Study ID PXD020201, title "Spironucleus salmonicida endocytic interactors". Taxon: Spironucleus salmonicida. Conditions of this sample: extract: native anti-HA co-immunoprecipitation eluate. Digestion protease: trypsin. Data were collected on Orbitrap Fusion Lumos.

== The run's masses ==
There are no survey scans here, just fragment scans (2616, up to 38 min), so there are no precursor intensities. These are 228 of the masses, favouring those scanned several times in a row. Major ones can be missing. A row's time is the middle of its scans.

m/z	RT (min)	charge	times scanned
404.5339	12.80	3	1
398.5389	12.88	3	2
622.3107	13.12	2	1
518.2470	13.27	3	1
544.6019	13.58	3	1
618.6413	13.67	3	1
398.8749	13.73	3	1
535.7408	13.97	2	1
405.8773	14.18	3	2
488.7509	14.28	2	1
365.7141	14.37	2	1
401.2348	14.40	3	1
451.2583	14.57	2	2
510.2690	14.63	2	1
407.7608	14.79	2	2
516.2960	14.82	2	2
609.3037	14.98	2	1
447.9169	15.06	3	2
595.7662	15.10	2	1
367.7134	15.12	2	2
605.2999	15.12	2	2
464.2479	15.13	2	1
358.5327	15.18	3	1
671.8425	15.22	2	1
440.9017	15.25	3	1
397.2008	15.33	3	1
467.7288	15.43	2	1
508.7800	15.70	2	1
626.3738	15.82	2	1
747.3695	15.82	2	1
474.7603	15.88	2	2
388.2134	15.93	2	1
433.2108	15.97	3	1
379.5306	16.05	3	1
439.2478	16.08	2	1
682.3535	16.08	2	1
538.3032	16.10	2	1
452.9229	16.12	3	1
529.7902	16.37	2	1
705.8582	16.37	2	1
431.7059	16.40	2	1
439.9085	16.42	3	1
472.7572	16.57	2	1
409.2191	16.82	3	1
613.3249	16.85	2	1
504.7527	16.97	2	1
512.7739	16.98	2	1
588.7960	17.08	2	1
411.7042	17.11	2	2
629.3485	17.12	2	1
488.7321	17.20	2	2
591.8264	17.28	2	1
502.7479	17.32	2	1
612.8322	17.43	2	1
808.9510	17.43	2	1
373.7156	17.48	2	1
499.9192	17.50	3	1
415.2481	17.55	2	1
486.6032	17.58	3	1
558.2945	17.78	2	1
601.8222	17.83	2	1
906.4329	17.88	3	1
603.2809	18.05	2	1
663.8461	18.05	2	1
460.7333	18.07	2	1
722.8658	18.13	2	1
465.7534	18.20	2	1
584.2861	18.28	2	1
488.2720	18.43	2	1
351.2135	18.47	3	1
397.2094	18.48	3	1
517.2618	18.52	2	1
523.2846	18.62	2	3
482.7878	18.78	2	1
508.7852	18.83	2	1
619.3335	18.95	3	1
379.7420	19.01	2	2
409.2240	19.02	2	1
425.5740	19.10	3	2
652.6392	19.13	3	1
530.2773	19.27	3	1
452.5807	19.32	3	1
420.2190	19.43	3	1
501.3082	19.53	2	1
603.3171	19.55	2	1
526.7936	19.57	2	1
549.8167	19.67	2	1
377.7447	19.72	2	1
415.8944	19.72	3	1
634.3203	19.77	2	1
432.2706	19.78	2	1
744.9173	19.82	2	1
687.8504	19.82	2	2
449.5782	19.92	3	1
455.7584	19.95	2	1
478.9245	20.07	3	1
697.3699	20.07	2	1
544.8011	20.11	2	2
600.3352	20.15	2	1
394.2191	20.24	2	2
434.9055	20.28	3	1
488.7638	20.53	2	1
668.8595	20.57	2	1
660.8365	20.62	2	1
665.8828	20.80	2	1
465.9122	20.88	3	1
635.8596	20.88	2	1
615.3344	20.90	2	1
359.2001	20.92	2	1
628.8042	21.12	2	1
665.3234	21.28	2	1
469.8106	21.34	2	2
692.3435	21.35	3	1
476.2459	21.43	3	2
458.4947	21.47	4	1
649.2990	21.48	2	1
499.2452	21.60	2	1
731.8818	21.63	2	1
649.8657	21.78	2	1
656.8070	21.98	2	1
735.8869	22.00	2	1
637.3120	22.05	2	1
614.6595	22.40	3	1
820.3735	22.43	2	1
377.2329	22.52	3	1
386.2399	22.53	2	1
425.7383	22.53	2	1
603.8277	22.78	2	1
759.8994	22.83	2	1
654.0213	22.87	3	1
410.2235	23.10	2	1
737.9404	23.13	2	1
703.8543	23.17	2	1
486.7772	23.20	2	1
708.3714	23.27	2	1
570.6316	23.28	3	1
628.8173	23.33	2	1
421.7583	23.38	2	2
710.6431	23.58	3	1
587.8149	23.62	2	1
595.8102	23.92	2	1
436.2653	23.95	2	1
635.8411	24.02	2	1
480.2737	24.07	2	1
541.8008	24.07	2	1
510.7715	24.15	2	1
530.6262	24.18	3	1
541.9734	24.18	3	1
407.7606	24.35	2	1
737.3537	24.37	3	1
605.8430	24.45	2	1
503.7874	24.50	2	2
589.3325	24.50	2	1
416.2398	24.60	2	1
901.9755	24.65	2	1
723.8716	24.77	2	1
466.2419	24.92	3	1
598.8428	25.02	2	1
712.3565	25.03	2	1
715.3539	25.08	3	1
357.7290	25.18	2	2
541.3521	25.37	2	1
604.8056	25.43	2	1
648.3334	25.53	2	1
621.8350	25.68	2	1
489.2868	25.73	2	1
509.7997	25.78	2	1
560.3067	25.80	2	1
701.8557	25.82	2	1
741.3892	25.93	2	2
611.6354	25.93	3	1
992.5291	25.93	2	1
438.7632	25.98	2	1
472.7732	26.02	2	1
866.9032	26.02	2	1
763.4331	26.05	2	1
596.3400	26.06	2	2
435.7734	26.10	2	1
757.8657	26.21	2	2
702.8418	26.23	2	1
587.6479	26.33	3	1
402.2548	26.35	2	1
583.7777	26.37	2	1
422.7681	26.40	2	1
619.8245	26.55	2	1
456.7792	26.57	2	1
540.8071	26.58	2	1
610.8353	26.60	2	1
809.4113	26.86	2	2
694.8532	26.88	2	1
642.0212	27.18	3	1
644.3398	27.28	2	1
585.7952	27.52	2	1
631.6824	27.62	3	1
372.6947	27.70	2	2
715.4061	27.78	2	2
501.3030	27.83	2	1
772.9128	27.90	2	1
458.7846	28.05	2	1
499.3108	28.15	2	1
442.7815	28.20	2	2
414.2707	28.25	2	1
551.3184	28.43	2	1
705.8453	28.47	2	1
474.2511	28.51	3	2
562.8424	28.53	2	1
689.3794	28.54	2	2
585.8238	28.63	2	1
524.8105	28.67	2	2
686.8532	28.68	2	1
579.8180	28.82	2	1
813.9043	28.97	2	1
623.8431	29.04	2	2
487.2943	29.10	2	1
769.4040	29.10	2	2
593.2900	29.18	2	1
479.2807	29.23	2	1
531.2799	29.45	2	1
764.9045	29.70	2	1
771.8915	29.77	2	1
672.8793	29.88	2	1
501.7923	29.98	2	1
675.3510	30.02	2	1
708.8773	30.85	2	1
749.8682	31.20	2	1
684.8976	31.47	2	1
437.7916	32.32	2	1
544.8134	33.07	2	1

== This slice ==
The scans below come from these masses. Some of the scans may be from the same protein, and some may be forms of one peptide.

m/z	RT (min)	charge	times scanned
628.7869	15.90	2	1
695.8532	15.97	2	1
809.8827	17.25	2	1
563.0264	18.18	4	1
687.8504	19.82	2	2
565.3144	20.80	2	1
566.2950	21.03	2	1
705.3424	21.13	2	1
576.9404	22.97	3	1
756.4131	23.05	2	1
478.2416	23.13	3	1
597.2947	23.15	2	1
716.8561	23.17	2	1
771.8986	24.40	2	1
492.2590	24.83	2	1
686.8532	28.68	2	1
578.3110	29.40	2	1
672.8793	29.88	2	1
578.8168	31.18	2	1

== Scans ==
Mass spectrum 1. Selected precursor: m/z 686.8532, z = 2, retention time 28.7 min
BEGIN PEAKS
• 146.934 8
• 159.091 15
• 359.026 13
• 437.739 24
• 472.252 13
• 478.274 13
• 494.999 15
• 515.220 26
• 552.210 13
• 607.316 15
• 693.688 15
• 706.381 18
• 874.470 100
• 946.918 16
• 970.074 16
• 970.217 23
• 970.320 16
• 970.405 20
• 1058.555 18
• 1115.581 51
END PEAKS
Peak labels: 478.274 is y(4), 607.316 is y(5), 706.381 is y(6), 874.470 is y(8), 437.739 is y(8)^2, 1058.555 is y(10), 1115.581 is y(11), 472.252 is y(9)-H2O^2, 159.091 is immonium W
Interpretation: WAGPSPAVEGVFR [high]
From: Thioredoxin like protein (SS50377_15745, V6LIQ5)

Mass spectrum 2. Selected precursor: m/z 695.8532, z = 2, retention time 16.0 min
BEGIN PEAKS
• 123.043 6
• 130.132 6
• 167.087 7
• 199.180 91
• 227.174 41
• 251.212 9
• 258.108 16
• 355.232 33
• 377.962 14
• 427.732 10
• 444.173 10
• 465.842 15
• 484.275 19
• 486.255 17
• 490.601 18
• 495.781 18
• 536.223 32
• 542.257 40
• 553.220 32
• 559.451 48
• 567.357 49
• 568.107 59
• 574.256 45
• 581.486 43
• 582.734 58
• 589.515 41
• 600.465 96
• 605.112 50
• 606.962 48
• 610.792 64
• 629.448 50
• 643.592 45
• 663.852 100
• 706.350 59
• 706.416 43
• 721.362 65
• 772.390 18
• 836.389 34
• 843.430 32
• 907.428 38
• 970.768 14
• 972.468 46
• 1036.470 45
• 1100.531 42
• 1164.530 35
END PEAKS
Peak labels: 721.362 is y(6), 836.389 is y(7), 907.428 is y(8), 1036.470 is y(9), 1164.530 is y(10), 227.174 is b(2), 355.232 is b(3), 484.275 is b(4), 772.390 is y(7)-CH4SO, 843.430 is y(8)-CH4SO, 972.468 is y(9)-CH4SO, 1100.531 is y(10)-CH4SO, 574.256 is y(10)-NH3^2, 199.180 is a(2), 663.852 is p-CH4SO^2, 444.173 is int. QEAD
Interpretation: LIQEADGVM[+15.9949]RDK [fairly high]
From: Chaperone protein DnaJ (SS50377_16409, V6LGZ6)

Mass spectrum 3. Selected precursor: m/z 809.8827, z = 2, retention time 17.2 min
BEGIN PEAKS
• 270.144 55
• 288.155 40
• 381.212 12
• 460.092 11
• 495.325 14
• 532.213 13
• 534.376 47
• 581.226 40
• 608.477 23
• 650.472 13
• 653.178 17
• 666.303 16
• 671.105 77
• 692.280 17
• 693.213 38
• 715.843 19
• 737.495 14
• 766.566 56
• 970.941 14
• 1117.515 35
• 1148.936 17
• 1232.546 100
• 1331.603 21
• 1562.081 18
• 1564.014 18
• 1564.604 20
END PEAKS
Peak labels: 381.212 is y(3), 1117.515 is y(9), 1232.546 is y(10), 1331.603 is y(11), 666.303 is y(11)^2, 715.843 is y(12)^2, 288.155 is b(3), 270.144 is b(3)-H2O
Interpretation: STVVDSDEYNKAYK [fairly high]
From: Chaperone protein DnaJ (SS50377_16409, V6LGZ6)

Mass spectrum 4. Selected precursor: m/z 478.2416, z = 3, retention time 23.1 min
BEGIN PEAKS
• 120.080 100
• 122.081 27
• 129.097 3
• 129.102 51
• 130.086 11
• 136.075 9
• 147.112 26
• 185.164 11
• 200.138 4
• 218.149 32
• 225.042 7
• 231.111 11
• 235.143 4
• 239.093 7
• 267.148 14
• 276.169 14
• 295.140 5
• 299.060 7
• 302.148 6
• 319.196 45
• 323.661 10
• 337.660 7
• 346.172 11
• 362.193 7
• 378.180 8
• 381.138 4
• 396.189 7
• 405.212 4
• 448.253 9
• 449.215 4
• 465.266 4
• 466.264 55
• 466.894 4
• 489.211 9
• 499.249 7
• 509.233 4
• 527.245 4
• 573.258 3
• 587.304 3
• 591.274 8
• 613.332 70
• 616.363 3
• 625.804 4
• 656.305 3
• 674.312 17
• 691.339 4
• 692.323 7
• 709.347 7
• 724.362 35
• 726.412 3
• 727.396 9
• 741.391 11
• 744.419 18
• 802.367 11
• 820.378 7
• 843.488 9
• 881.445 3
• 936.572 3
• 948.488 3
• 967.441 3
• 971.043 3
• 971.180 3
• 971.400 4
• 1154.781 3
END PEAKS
Peak labels: 147.112 is y(1), 218.149 is y(2), 319.196 is y(3), 466.264 is y(4), 613.332 is y(5), 741.391 is y(6), 276.169 is b(2), 405.212 is b(3), 591.274 is b(5), 692.323 is b(6), 820.378 is b(7), 967.441 is b(8), 129.102 is y(1)-H2O, 130.086 is y(1)-NH3, 200.138 is y(2)-H2O, 448.253 is y(4)-H2O, 724.362 is y(6)-NH3, 362.193 is y(6)-H2O^2, 881.445 is y(8)-H2O, 573.258 is b(5)-H2O, 674.312 is b(6)-H2O, 337.660 is b(6)-H2O^2, 802.367 is b(7)-H2O, 267.148 is int. FF-CO, 295.140 is int. FF, 378.180 is int. FFT-H2O, 396.189 is int. FFT, 120.080 is immonium F
Interpretation: FKEEGTQFFTAK [high]
From: Chaperone protein DnaJ (SS50377_16409, V6LGZ6)

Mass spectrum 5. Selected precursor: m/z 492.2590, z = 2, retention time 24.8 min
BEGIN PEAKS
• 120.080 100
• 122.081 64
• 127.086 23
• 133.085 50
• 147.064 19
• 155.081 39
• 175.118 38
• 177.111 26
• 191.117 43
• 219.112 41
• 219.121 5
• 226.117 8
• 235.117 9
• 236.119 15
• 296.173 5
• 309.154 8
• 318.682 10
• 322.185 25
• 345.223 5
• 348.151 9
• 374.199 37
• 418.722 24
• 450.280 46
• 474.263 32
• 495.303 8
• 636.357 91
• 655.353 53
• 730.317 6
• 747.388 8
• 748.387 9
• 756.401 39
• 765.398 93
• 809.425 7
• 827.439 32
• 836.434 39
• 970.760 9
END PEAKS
Peak labels: 175.118 is y(1), 322.185 is y(2), 450.280 is y(3), 636.357 is y(4), 318.682 is y(4)^2, 765.398 is y(5), 836.434 is y(6), 418.722 is y(6)^2, 219.112 is b(2), 348.151 is b(3), 747.388 is y(5)-H2O, 374.199 is y(5)-H2O^2, 191.117 is a(2), 120.080 is immonium F
Interpretation: FAEWKFR [high]
From: Chaperone protein DnaJ (SS50377_16409, V6LGZ6)

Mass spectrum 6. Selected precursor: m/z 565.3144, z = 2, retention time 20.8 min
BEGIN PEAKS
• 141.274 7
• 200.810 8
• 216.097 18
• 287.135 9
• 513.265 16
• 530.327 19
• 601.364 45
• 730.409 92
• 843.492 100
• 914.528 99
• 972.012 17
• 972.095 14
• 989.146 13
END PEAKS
Peak labels: 530.327 is y(5), 601.364 is y(6), 730.409 is y(7), 843.492 is y(8), 914.528 is y(9), 216.097 is b(2), 287.135 is b(3)
Interpretation: NTALEAAQIAK [high]
From: Thioredoxin like protein (SS50377_15745, V6LIQ5)

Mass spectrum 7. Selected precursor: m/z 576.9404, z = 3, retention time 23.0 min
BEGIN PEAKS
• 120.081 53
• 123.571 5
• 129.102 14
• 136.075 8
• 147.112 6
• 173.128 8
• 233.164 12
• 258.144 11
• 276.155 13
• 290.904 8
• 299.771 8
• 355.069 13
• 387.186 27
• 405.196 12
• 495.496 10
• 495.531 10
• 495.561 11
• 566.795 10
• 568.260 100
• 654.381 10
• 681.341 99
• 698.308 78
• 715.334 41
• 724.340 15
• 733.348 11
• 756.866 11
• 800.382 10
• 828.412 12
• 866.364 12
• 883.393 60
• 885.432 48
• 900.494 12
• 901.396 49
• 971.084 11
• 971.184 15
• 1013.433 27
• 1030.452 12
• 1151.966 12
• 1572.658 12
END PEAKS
Peak labels: 147.112 is y(1), 276.155 is y(2), 405.196 is y(3), 568.260 is y(4), 681.341 is y(5), 828.412 is y(6), 885.432 is y(7), 756.866 is y(12)^2, 800.382 is y(13)^2, 901.396 is b(8), 129.102 is y(1)-H2O, 258.144 is y(2)-H2O, 387.186 is y(3)-H2O, 698.308 is b(6)-H2O, 883.393 is b(8)-H2O, 1030.452 is b(9)-H2O, 120.081 is immonium F, 136.075 is immonium Y
Interpretation: ESIRDDQGFLYEEK [high]
From: Kinase, CAMK CAMKL (SS50377_11173, V6LV92)

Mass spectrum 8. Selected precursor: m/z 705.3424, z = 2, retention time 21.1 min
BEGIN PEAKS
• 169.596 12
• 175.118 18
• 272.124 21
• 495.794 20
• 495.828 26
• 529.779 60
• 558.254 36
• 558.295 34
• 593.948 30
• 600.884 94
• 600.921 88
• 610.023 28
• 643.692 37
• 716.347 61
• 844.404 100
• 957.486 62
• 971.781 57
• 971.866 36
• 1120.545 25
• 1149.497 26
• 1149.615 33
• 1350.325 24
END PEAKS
Peak labels: 175.118 is y(1), 716.347 is y(5), 844.404 is y(6), 957.486 is y(7), 1120.545 is y(8), 272.124 is b(3)-H2O
Interpretation: TSTYLQQEFHR [high]
From: Kinase, CAMK CAMKL (SS50377_11173, V6LV92)

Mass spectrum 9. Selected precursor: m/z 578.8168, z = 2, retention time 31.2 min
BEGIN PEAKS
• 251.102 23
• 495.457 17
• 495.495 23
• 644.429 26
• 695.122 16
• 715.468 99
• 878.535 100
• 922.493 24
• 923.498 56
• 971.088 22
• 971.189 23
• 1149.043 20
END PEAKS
Peak labels: 644.429 is y(6), 715.468 is y(7), 878.535 is y(8), 251.102 is a(2)
Interpretation: DYYALLGITK [fairly high]
From: Chaperone protein DnaJ (SS50377_16409, V6LGZ6)

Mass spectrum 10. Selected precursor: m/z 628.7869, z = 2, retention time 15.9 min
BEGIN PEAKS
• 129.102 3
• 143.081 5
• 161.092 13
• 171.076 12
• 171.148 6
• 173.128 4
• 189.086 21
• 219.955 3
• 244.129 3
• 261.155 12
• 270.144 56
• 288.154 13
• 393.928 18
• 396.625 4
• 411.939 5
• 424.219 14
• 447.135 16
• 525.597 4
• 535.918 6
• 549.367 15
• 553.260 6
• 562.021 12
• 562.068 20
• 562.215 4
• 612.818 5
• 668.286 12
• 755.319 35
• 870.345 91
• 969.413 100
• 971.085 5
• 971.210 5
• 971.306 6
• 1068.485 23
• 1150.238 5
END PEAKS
Relative to scan 3, this peptide measures about 362.19 Da lighter. The peaks in common include that scan's b(3). Shifted by that mass: that scan's y(9) to 755.319 (y(6) here), y(10) to 870.345 (y(7) here), y(11) to 969.413 (y(8) here).
Peak labels: 261.155 is y(2), 424.219 is y(3), 553.260 is y(4), 668.286 is y(5), 755.319 is y(6), 870.345 is y(7), 969.413 is y(8), 1068.485 is y(9), 189.086 is b(2), 288.154 is b(3), 129.102 is y(1)-H2O, 244.129 is y(2)-NH3, 171.076 is b(2)-H2O, 270.144 is b(3)-H2O, 161.092 is a(2), 447.135 is int. DSDE
Interpretation: STVVDSDEYNK [high]
From: Chaperone protein DnaJ (SS50377_16409, V6LGZ6)

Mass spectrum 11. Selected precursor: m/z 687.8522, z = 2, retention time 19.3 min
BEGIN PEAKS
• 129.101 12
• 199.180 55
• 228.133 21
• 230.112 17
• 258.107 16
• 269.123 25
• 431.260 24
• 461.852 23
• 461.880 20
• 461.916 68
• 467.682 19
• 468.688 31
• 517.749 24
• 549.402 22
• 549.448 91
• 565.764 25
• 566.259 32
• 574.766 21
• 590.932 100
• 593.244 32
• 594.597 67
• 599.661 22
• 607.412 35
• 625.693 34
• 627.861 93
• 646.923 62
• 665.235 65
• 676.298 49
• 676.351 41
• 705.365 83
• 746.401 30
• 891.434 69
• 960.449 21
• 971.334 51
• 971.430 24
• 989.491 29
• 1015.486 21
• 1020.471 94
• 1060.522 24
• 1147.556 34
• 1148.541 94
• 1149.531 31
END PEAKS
Relative to scan 2, this peptide measures about 16.00 Da lighter. Shifted by that mass: scan 2's y(6) to 705.365, y(8) to 891.434, y(9) to 1020.471, y(10) to 1148.541.
Peak labels: 705.365 is y(6), 891.434 is y(8), 1020.471 is y(9), 1148.541 is y(10), 574.766 is y(10)^2, 129.101 is y(1)-H2O, 565.764 is y(10)-H2O^2, 566.259 is y(10)-NH3^2, 199.180 is a(2)
Interpretation: LIQEADGVMRDK [fairly high]
From: Chaperone protein DnaJ (SS50377_16409, V6LGZ6)

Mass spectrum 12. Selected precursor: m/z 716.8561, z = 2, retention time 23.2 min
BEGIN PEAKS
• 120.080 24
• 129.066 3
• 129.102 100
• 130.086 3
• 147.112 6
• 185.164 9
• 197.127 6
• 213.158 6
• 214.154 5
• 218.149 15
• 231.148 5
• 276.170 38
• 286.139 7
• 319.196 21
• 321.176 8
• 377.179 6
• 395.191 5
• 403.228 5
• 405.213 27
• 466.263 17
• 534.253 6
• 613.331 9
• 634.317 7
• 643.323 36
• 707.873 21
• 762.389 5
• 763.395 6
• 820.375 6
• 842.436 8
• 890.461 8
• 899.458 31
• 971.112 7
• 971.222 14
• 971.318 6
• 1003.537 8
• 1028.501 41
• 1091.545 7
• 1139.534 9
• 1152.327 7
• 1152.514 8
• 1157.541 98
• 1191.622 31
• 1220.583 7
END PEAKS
The same neutral mass as scan 4, in a different charge state and at about the same time. The peaks in common include that scan's b(2), b(3), b(7), y(1), y(2), y(3), y(4) and y(5).
Peak labels: 147.112 is y(1), 218.149 is y(2), 319.196 is y(3), 466.263 is y(4), 613.331 is y(5), 842.436 is y(7), 899.458 is y(8), 1028.501 is y(9), 1157.541 is y(10), 643.323 is y(11)^2, 276.170 is b(2), 405.213 is b(3), 534.253 is b(4), 820.375 is b(7), 129.102 is y(1)-H2O, 130.086 is y(1)-NH3, 1139.534 is y(10)-H2O, 634.317 is y(11)-H2O^2, 377.179 is int. TQF, 120.080 is immonium F
Interpretation: FKEEGTQFFTAK [high]
From: Chaperone protein DnaJ (SS50377_16409, V6LGZ6)

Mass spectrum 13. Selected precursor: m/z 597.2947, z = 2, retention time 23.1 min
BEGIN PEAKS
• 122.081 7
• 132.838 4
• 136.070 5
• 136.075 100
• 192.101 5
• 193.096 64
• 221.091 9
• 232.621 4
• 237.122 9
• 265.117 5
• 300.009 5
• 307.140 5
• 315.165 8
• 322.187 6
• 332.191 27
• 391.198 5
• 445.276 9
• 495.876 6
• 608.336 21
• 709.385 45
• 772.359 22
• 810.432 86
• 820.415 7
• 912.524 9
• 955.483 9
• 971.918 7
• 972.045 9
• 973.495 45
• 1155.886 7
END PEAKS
Peak labels: 332.191 is y(3), 445.276 is y(4), 608.336 is y(5), 709.385 is y(6), 810.432 is y(7), 973.495 is y(8), 221.091 is b(2), 315.165 is y(3)-NH3, 955.483 is y(8)-H2O, 193.096 is a(2), 237.122 is int. YT-CO, 265.117 is int. YT, 391.198 is int. YLN, 136.075 is immonium Y
Interpretation: GYYTTYLNAK [high]
From: Thioredoxin like protein (SS50377_15745, V6LIQ5)

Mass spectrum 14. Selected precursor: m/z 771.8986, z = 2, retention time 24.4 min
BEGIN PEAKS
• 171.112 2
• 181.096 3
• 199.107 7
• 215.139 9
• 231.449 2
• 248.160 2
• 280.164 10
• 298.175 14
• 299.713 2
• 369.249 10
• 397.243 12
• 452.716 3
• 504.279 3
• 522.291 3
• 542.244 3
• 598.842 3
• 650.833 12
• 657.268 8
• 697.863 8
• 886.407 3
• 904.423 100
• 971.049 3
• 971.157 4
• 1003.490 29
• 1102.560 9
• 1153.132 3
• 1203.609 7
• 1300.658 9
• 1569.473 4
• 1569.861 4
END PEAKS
Peak labels: 248.160 is y(2), 904.423 is y(8), 452.716 is y(8)^2, 1003.490 is y(9), 1102.560 is y(10), 1203.609 is y(11), 1300.658 is y(12), 650.833 is y(12)^2, 886.407 is y(8)-H2O, 522.291 is b(5)-H2O, 215.139 is a(2), 171.112 is int. PT-CO, 181.096 is int. PT-H2O, 199.107 is int. PT, 280.164 is int. PTV-H2O, 298.175 is int. PTV, 397.243 is int. PTVV, 542.244 is int. PSEEV, 657.268 is int. PSEEVD
Interpretation: EIPTVVPSEEVDTK [fairly high]
From: Thioredoxin like protein (SS50377_15745, V6LIQ5)

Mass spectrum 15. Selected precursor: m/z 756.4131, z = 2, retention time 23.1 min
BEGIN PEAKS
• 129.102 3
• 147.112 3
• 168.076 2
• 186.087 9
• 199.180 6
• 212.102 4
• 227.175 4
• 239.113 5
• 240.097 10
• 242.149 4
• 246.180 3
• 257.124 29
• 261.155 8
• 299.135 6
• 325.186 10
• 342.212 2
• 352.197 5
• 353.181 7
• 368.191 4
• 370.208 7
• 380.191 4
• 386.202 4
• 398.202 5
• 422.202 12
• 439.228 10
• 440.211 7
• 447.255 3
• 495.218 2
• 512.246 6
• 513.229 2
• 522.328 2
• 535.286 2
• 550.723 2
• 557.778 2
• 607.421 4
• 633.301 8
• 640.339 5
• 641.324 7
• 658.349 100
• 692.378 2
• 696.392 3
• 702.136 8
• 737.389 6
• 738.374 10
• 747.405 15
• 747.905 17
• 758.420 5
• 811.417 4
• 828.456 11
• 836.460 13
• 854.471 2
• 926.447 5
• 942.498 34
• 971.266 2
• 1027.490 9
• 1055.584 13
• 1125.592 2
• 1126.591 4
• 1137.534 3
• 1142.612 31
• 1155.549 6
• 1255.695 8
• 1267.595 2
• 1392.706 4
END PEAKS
Peak labels: 147.112 is y(1), 261.155 is y(2), 447.255 is y(4), 658.349 is y(6), 828.456 is y(8), 942.498 is y(9), 1055.584 is y(10), 1142.612 is y(11), 1255.695 is y(12), 692.378 is y(14)^2, 186.087 is b(2), 257.124 is b(3), 370.208 is b(4), 854.471 is b(9), 129.102 is y(1)-H2O, 342.212 is y(3)-H2O, 640.339 is y(6)-H2O, 641.324 is y(6)-NH3, 1125.592 is y(11)-NH3, 168.076 is b(2)-H2O, 239.113 is b(3)-H2O, 240.097 is b(3)-NH3, 352.197 is b(4)-H2O, 353.181 is b(4)-NH3, 439.228 is b(5)-H2O, 440.211 is b(5)-NH3, 737.389 is b(8)-H2O, 738.374 is b(8)-NH3, 836.460 is b(9)-H2O, 747.405 is p-H2O^2, 212.102 is int. PN, 242.149 is int. GAI, 299.135 is int. PNS, 386.202 is int. SINA, 398.202 is int. VPNS, 512.246 is int. PNSVN, 747.905 is p-H2O^2 iso1
Interpretation: QGAISINAVPNSVNK [high]
From: Chaperone protein DnaJ (SS50377_16409, V6LGZ6)

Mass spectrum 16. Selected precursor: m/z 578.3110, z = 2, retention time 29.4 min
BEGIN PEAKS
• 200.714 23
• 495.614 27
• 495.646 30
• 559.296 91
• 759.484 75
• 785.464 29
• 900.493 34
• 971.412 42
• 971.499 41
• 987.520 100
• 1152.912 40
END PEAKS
Peak labels: 559.296 is y(4), 785.464 is y(6), 900.493 is y(7), 987.520 is y(8)
Interpretation: APSDILPWTR [fairly high]
From: Thioredoxin like protein (SS50377_15745, V6LIQ5)

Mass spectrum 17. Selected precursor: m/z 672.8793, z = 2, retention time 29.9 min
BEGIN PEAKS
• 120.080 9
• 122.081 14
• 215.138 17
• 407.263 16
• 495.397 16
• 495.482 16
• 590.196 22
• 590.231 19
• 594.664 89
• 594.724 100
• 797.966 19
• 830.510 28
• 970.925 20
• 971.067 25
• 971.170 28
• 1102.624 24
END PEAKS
Peak labels: 407.263 is y(3), 830.510 is y(7), 1102.624 is y(10), 215.138 is a(2), 120.080 is immonium F
Interpretation: EINGTPNIVFLK [fairly high]
From: Kinase, CAMK CAMKL (SS50377_11173, V6LV92)

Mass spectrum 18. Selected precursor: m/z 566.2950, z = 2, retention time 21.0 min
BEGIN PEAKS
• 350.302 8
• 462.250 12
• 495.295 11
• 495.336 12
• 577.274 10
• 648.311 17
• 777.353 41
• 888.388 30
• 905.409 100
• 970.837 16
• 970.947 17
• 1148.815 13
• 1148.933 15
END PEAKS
Relative to scan 11, this peptide measures about 243.11 Da lighter. Shifted by that mass: that scan's y(6) to 462.250 (y(4) here), y(8) to 648.311 (y(6) here), y(9) to 777.353 (y(7) here), y(10) to 905.409 (y(8) here).
Peak labels: 462.250 is y(4), 577.274 is y(5), 648.311 is y(6), 777.353 is y(7), 905.409 is y(8), 888.388 is y(8)-NH3
Interpretation: LIQEADGVMR [high]
From: Chaperone protein DnaJ (SS50377_16409, V6LGZ6)

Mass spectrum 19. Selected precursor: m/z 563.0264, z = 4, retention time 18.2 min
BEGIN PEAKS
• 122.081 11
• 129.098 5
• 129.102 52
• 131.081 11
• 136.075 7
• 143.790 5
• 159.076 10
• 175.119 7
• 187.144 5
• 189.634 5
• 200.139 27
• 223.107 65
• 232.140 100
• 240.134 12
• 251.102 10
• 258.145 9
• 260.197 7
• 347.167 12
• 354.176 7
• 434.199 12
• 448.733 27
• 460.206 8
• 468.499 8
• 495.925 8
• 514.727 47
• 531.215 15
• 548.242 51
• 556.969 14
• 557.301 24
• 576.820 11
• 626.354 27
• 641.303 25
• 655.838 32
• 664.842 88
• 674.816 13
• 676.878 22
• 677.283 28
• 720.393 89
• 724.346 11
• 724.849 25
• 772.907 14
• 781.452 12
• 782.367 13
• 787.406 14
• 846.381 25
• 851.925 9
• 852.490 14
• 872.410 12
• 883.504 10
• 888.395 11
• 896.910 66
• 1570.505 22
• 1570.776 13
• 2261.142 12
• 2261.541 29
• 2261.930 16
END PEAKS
Peak labels: 175.119 is y(1), 232.140 is y(2), 347.167 is y(3), 434.199 is y(4), 548.242 is y(5), 677.283 is y(6), 674.816 is y(12)^2, 724.346 is y(13)^2, 846.381 is y(15)^2, 896.910 is y(16)^2, 159.076 is b(2), 258.145 is b(3), 664.842 is b(13)^2, 531.215 is y(5)-NH3, 888.395 is y(16)-NH3^2, 240.134 is b(3)-H2O, 655.838 is b(13)-H2O^2, 131.081 is a(2), 200.139 is int. AK
Interpretation: ASVAKTEDVSRPSPFENSDGR [high]
From: Thioredoxin like protein (SS50377_15745, V6LIQ5)

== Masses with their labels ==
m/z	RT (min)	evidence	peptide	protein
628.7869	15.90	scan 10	STVVDSDEYNK	Chaperone protein DnaJ (V6LGZ6)
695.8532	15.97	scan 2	LIQEADGVM[+15.9949]RDK	Chaperone protein DnaJ (V6LGZ6)
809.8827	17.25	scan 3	STVVDSDEYNKAYK	Chaperone protein DnaJ (V6LGZ6)
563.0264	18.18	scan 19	ASVAKTEDVSRPSPFENSDGR	Thioredoxin like protein (V6LIQ5)
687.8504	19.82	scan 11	LIQEADGVMRDK	Chaperone protein DnaJ (V6LGZ6)
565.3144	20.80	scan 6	NTALEAAQIAK	Thioredoxin like protein (V6LIQ5)
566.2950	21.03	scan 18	LIQEADGVMR	Chaperone protein DnaJ (V6LGZ6)
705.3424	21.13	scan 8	TSTYLQQEFHR	Kinase, CAMK CAMKL (V6LV92)
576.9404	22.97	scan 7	ESIRDDQGFLYEEK	Kinase, CAMK CAMKL (V6LV92)
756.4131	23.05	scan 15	QGAISINAVPNSVNK	Chaperone protein DnaJ (V6LGZ6)
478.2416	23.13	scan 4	FKEEGTQFFTAK	Chaperone protein DnaJ (V6LGZ6)
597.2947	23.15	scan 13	GYYTTYLNAK	Thioredoxin like protein (V6LIQ5)
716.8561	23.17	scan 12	FKEEGTQFFTAK	Chaperone protein DnaJ (V6LGZ6)
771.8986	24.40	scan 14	EIPTVVPSEEVDTK	Thioredoxin like protein (V6LIQ5)
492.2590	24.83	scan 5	FAEWKFR	Chaperone protein DnaJ (V6LGZ6)
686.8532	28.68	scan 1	WAGPSPAVEGVFR	Thioredoxin like protein (V6LIQ5)
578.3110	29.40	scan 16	APSDILPWTR	Thioredoxin like protein (V6LIQ5)
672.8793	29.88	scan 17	EINGTPNIVFLK	Kinase, CAMK CAMKL (V6LV92)
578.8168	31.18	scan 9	DYYALLGITK	Chaperone protein DnaJ (V6LGZ6)

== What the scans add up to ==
- Scans 1, 6, 13, 14, 16 and 19: 6 peptides of Thioredoxin like protein (SS50377_15745, V6LIQ5). These scans cover residues 36-58, 64-73, 106-119, 148-158 and 350-370 of its 495 residues.
- Scans 2, 3, 4, 5, 9, 10, 11, 12, 15 and 18: 8 peptides of Chaperone protein DnaJ (SS50377_16409, V6LGZ6). These scans cover residues 256-270, 314-325, 458-481 and 501-519 of its 606 residues.
- Scans 7, 8 and 17: 3 peptides of Kinase, CAMK CAMKL (SS50377_11173, V6LV92). These scans cover residues 79-90, 357-370 and 458-468 of its 593 residues.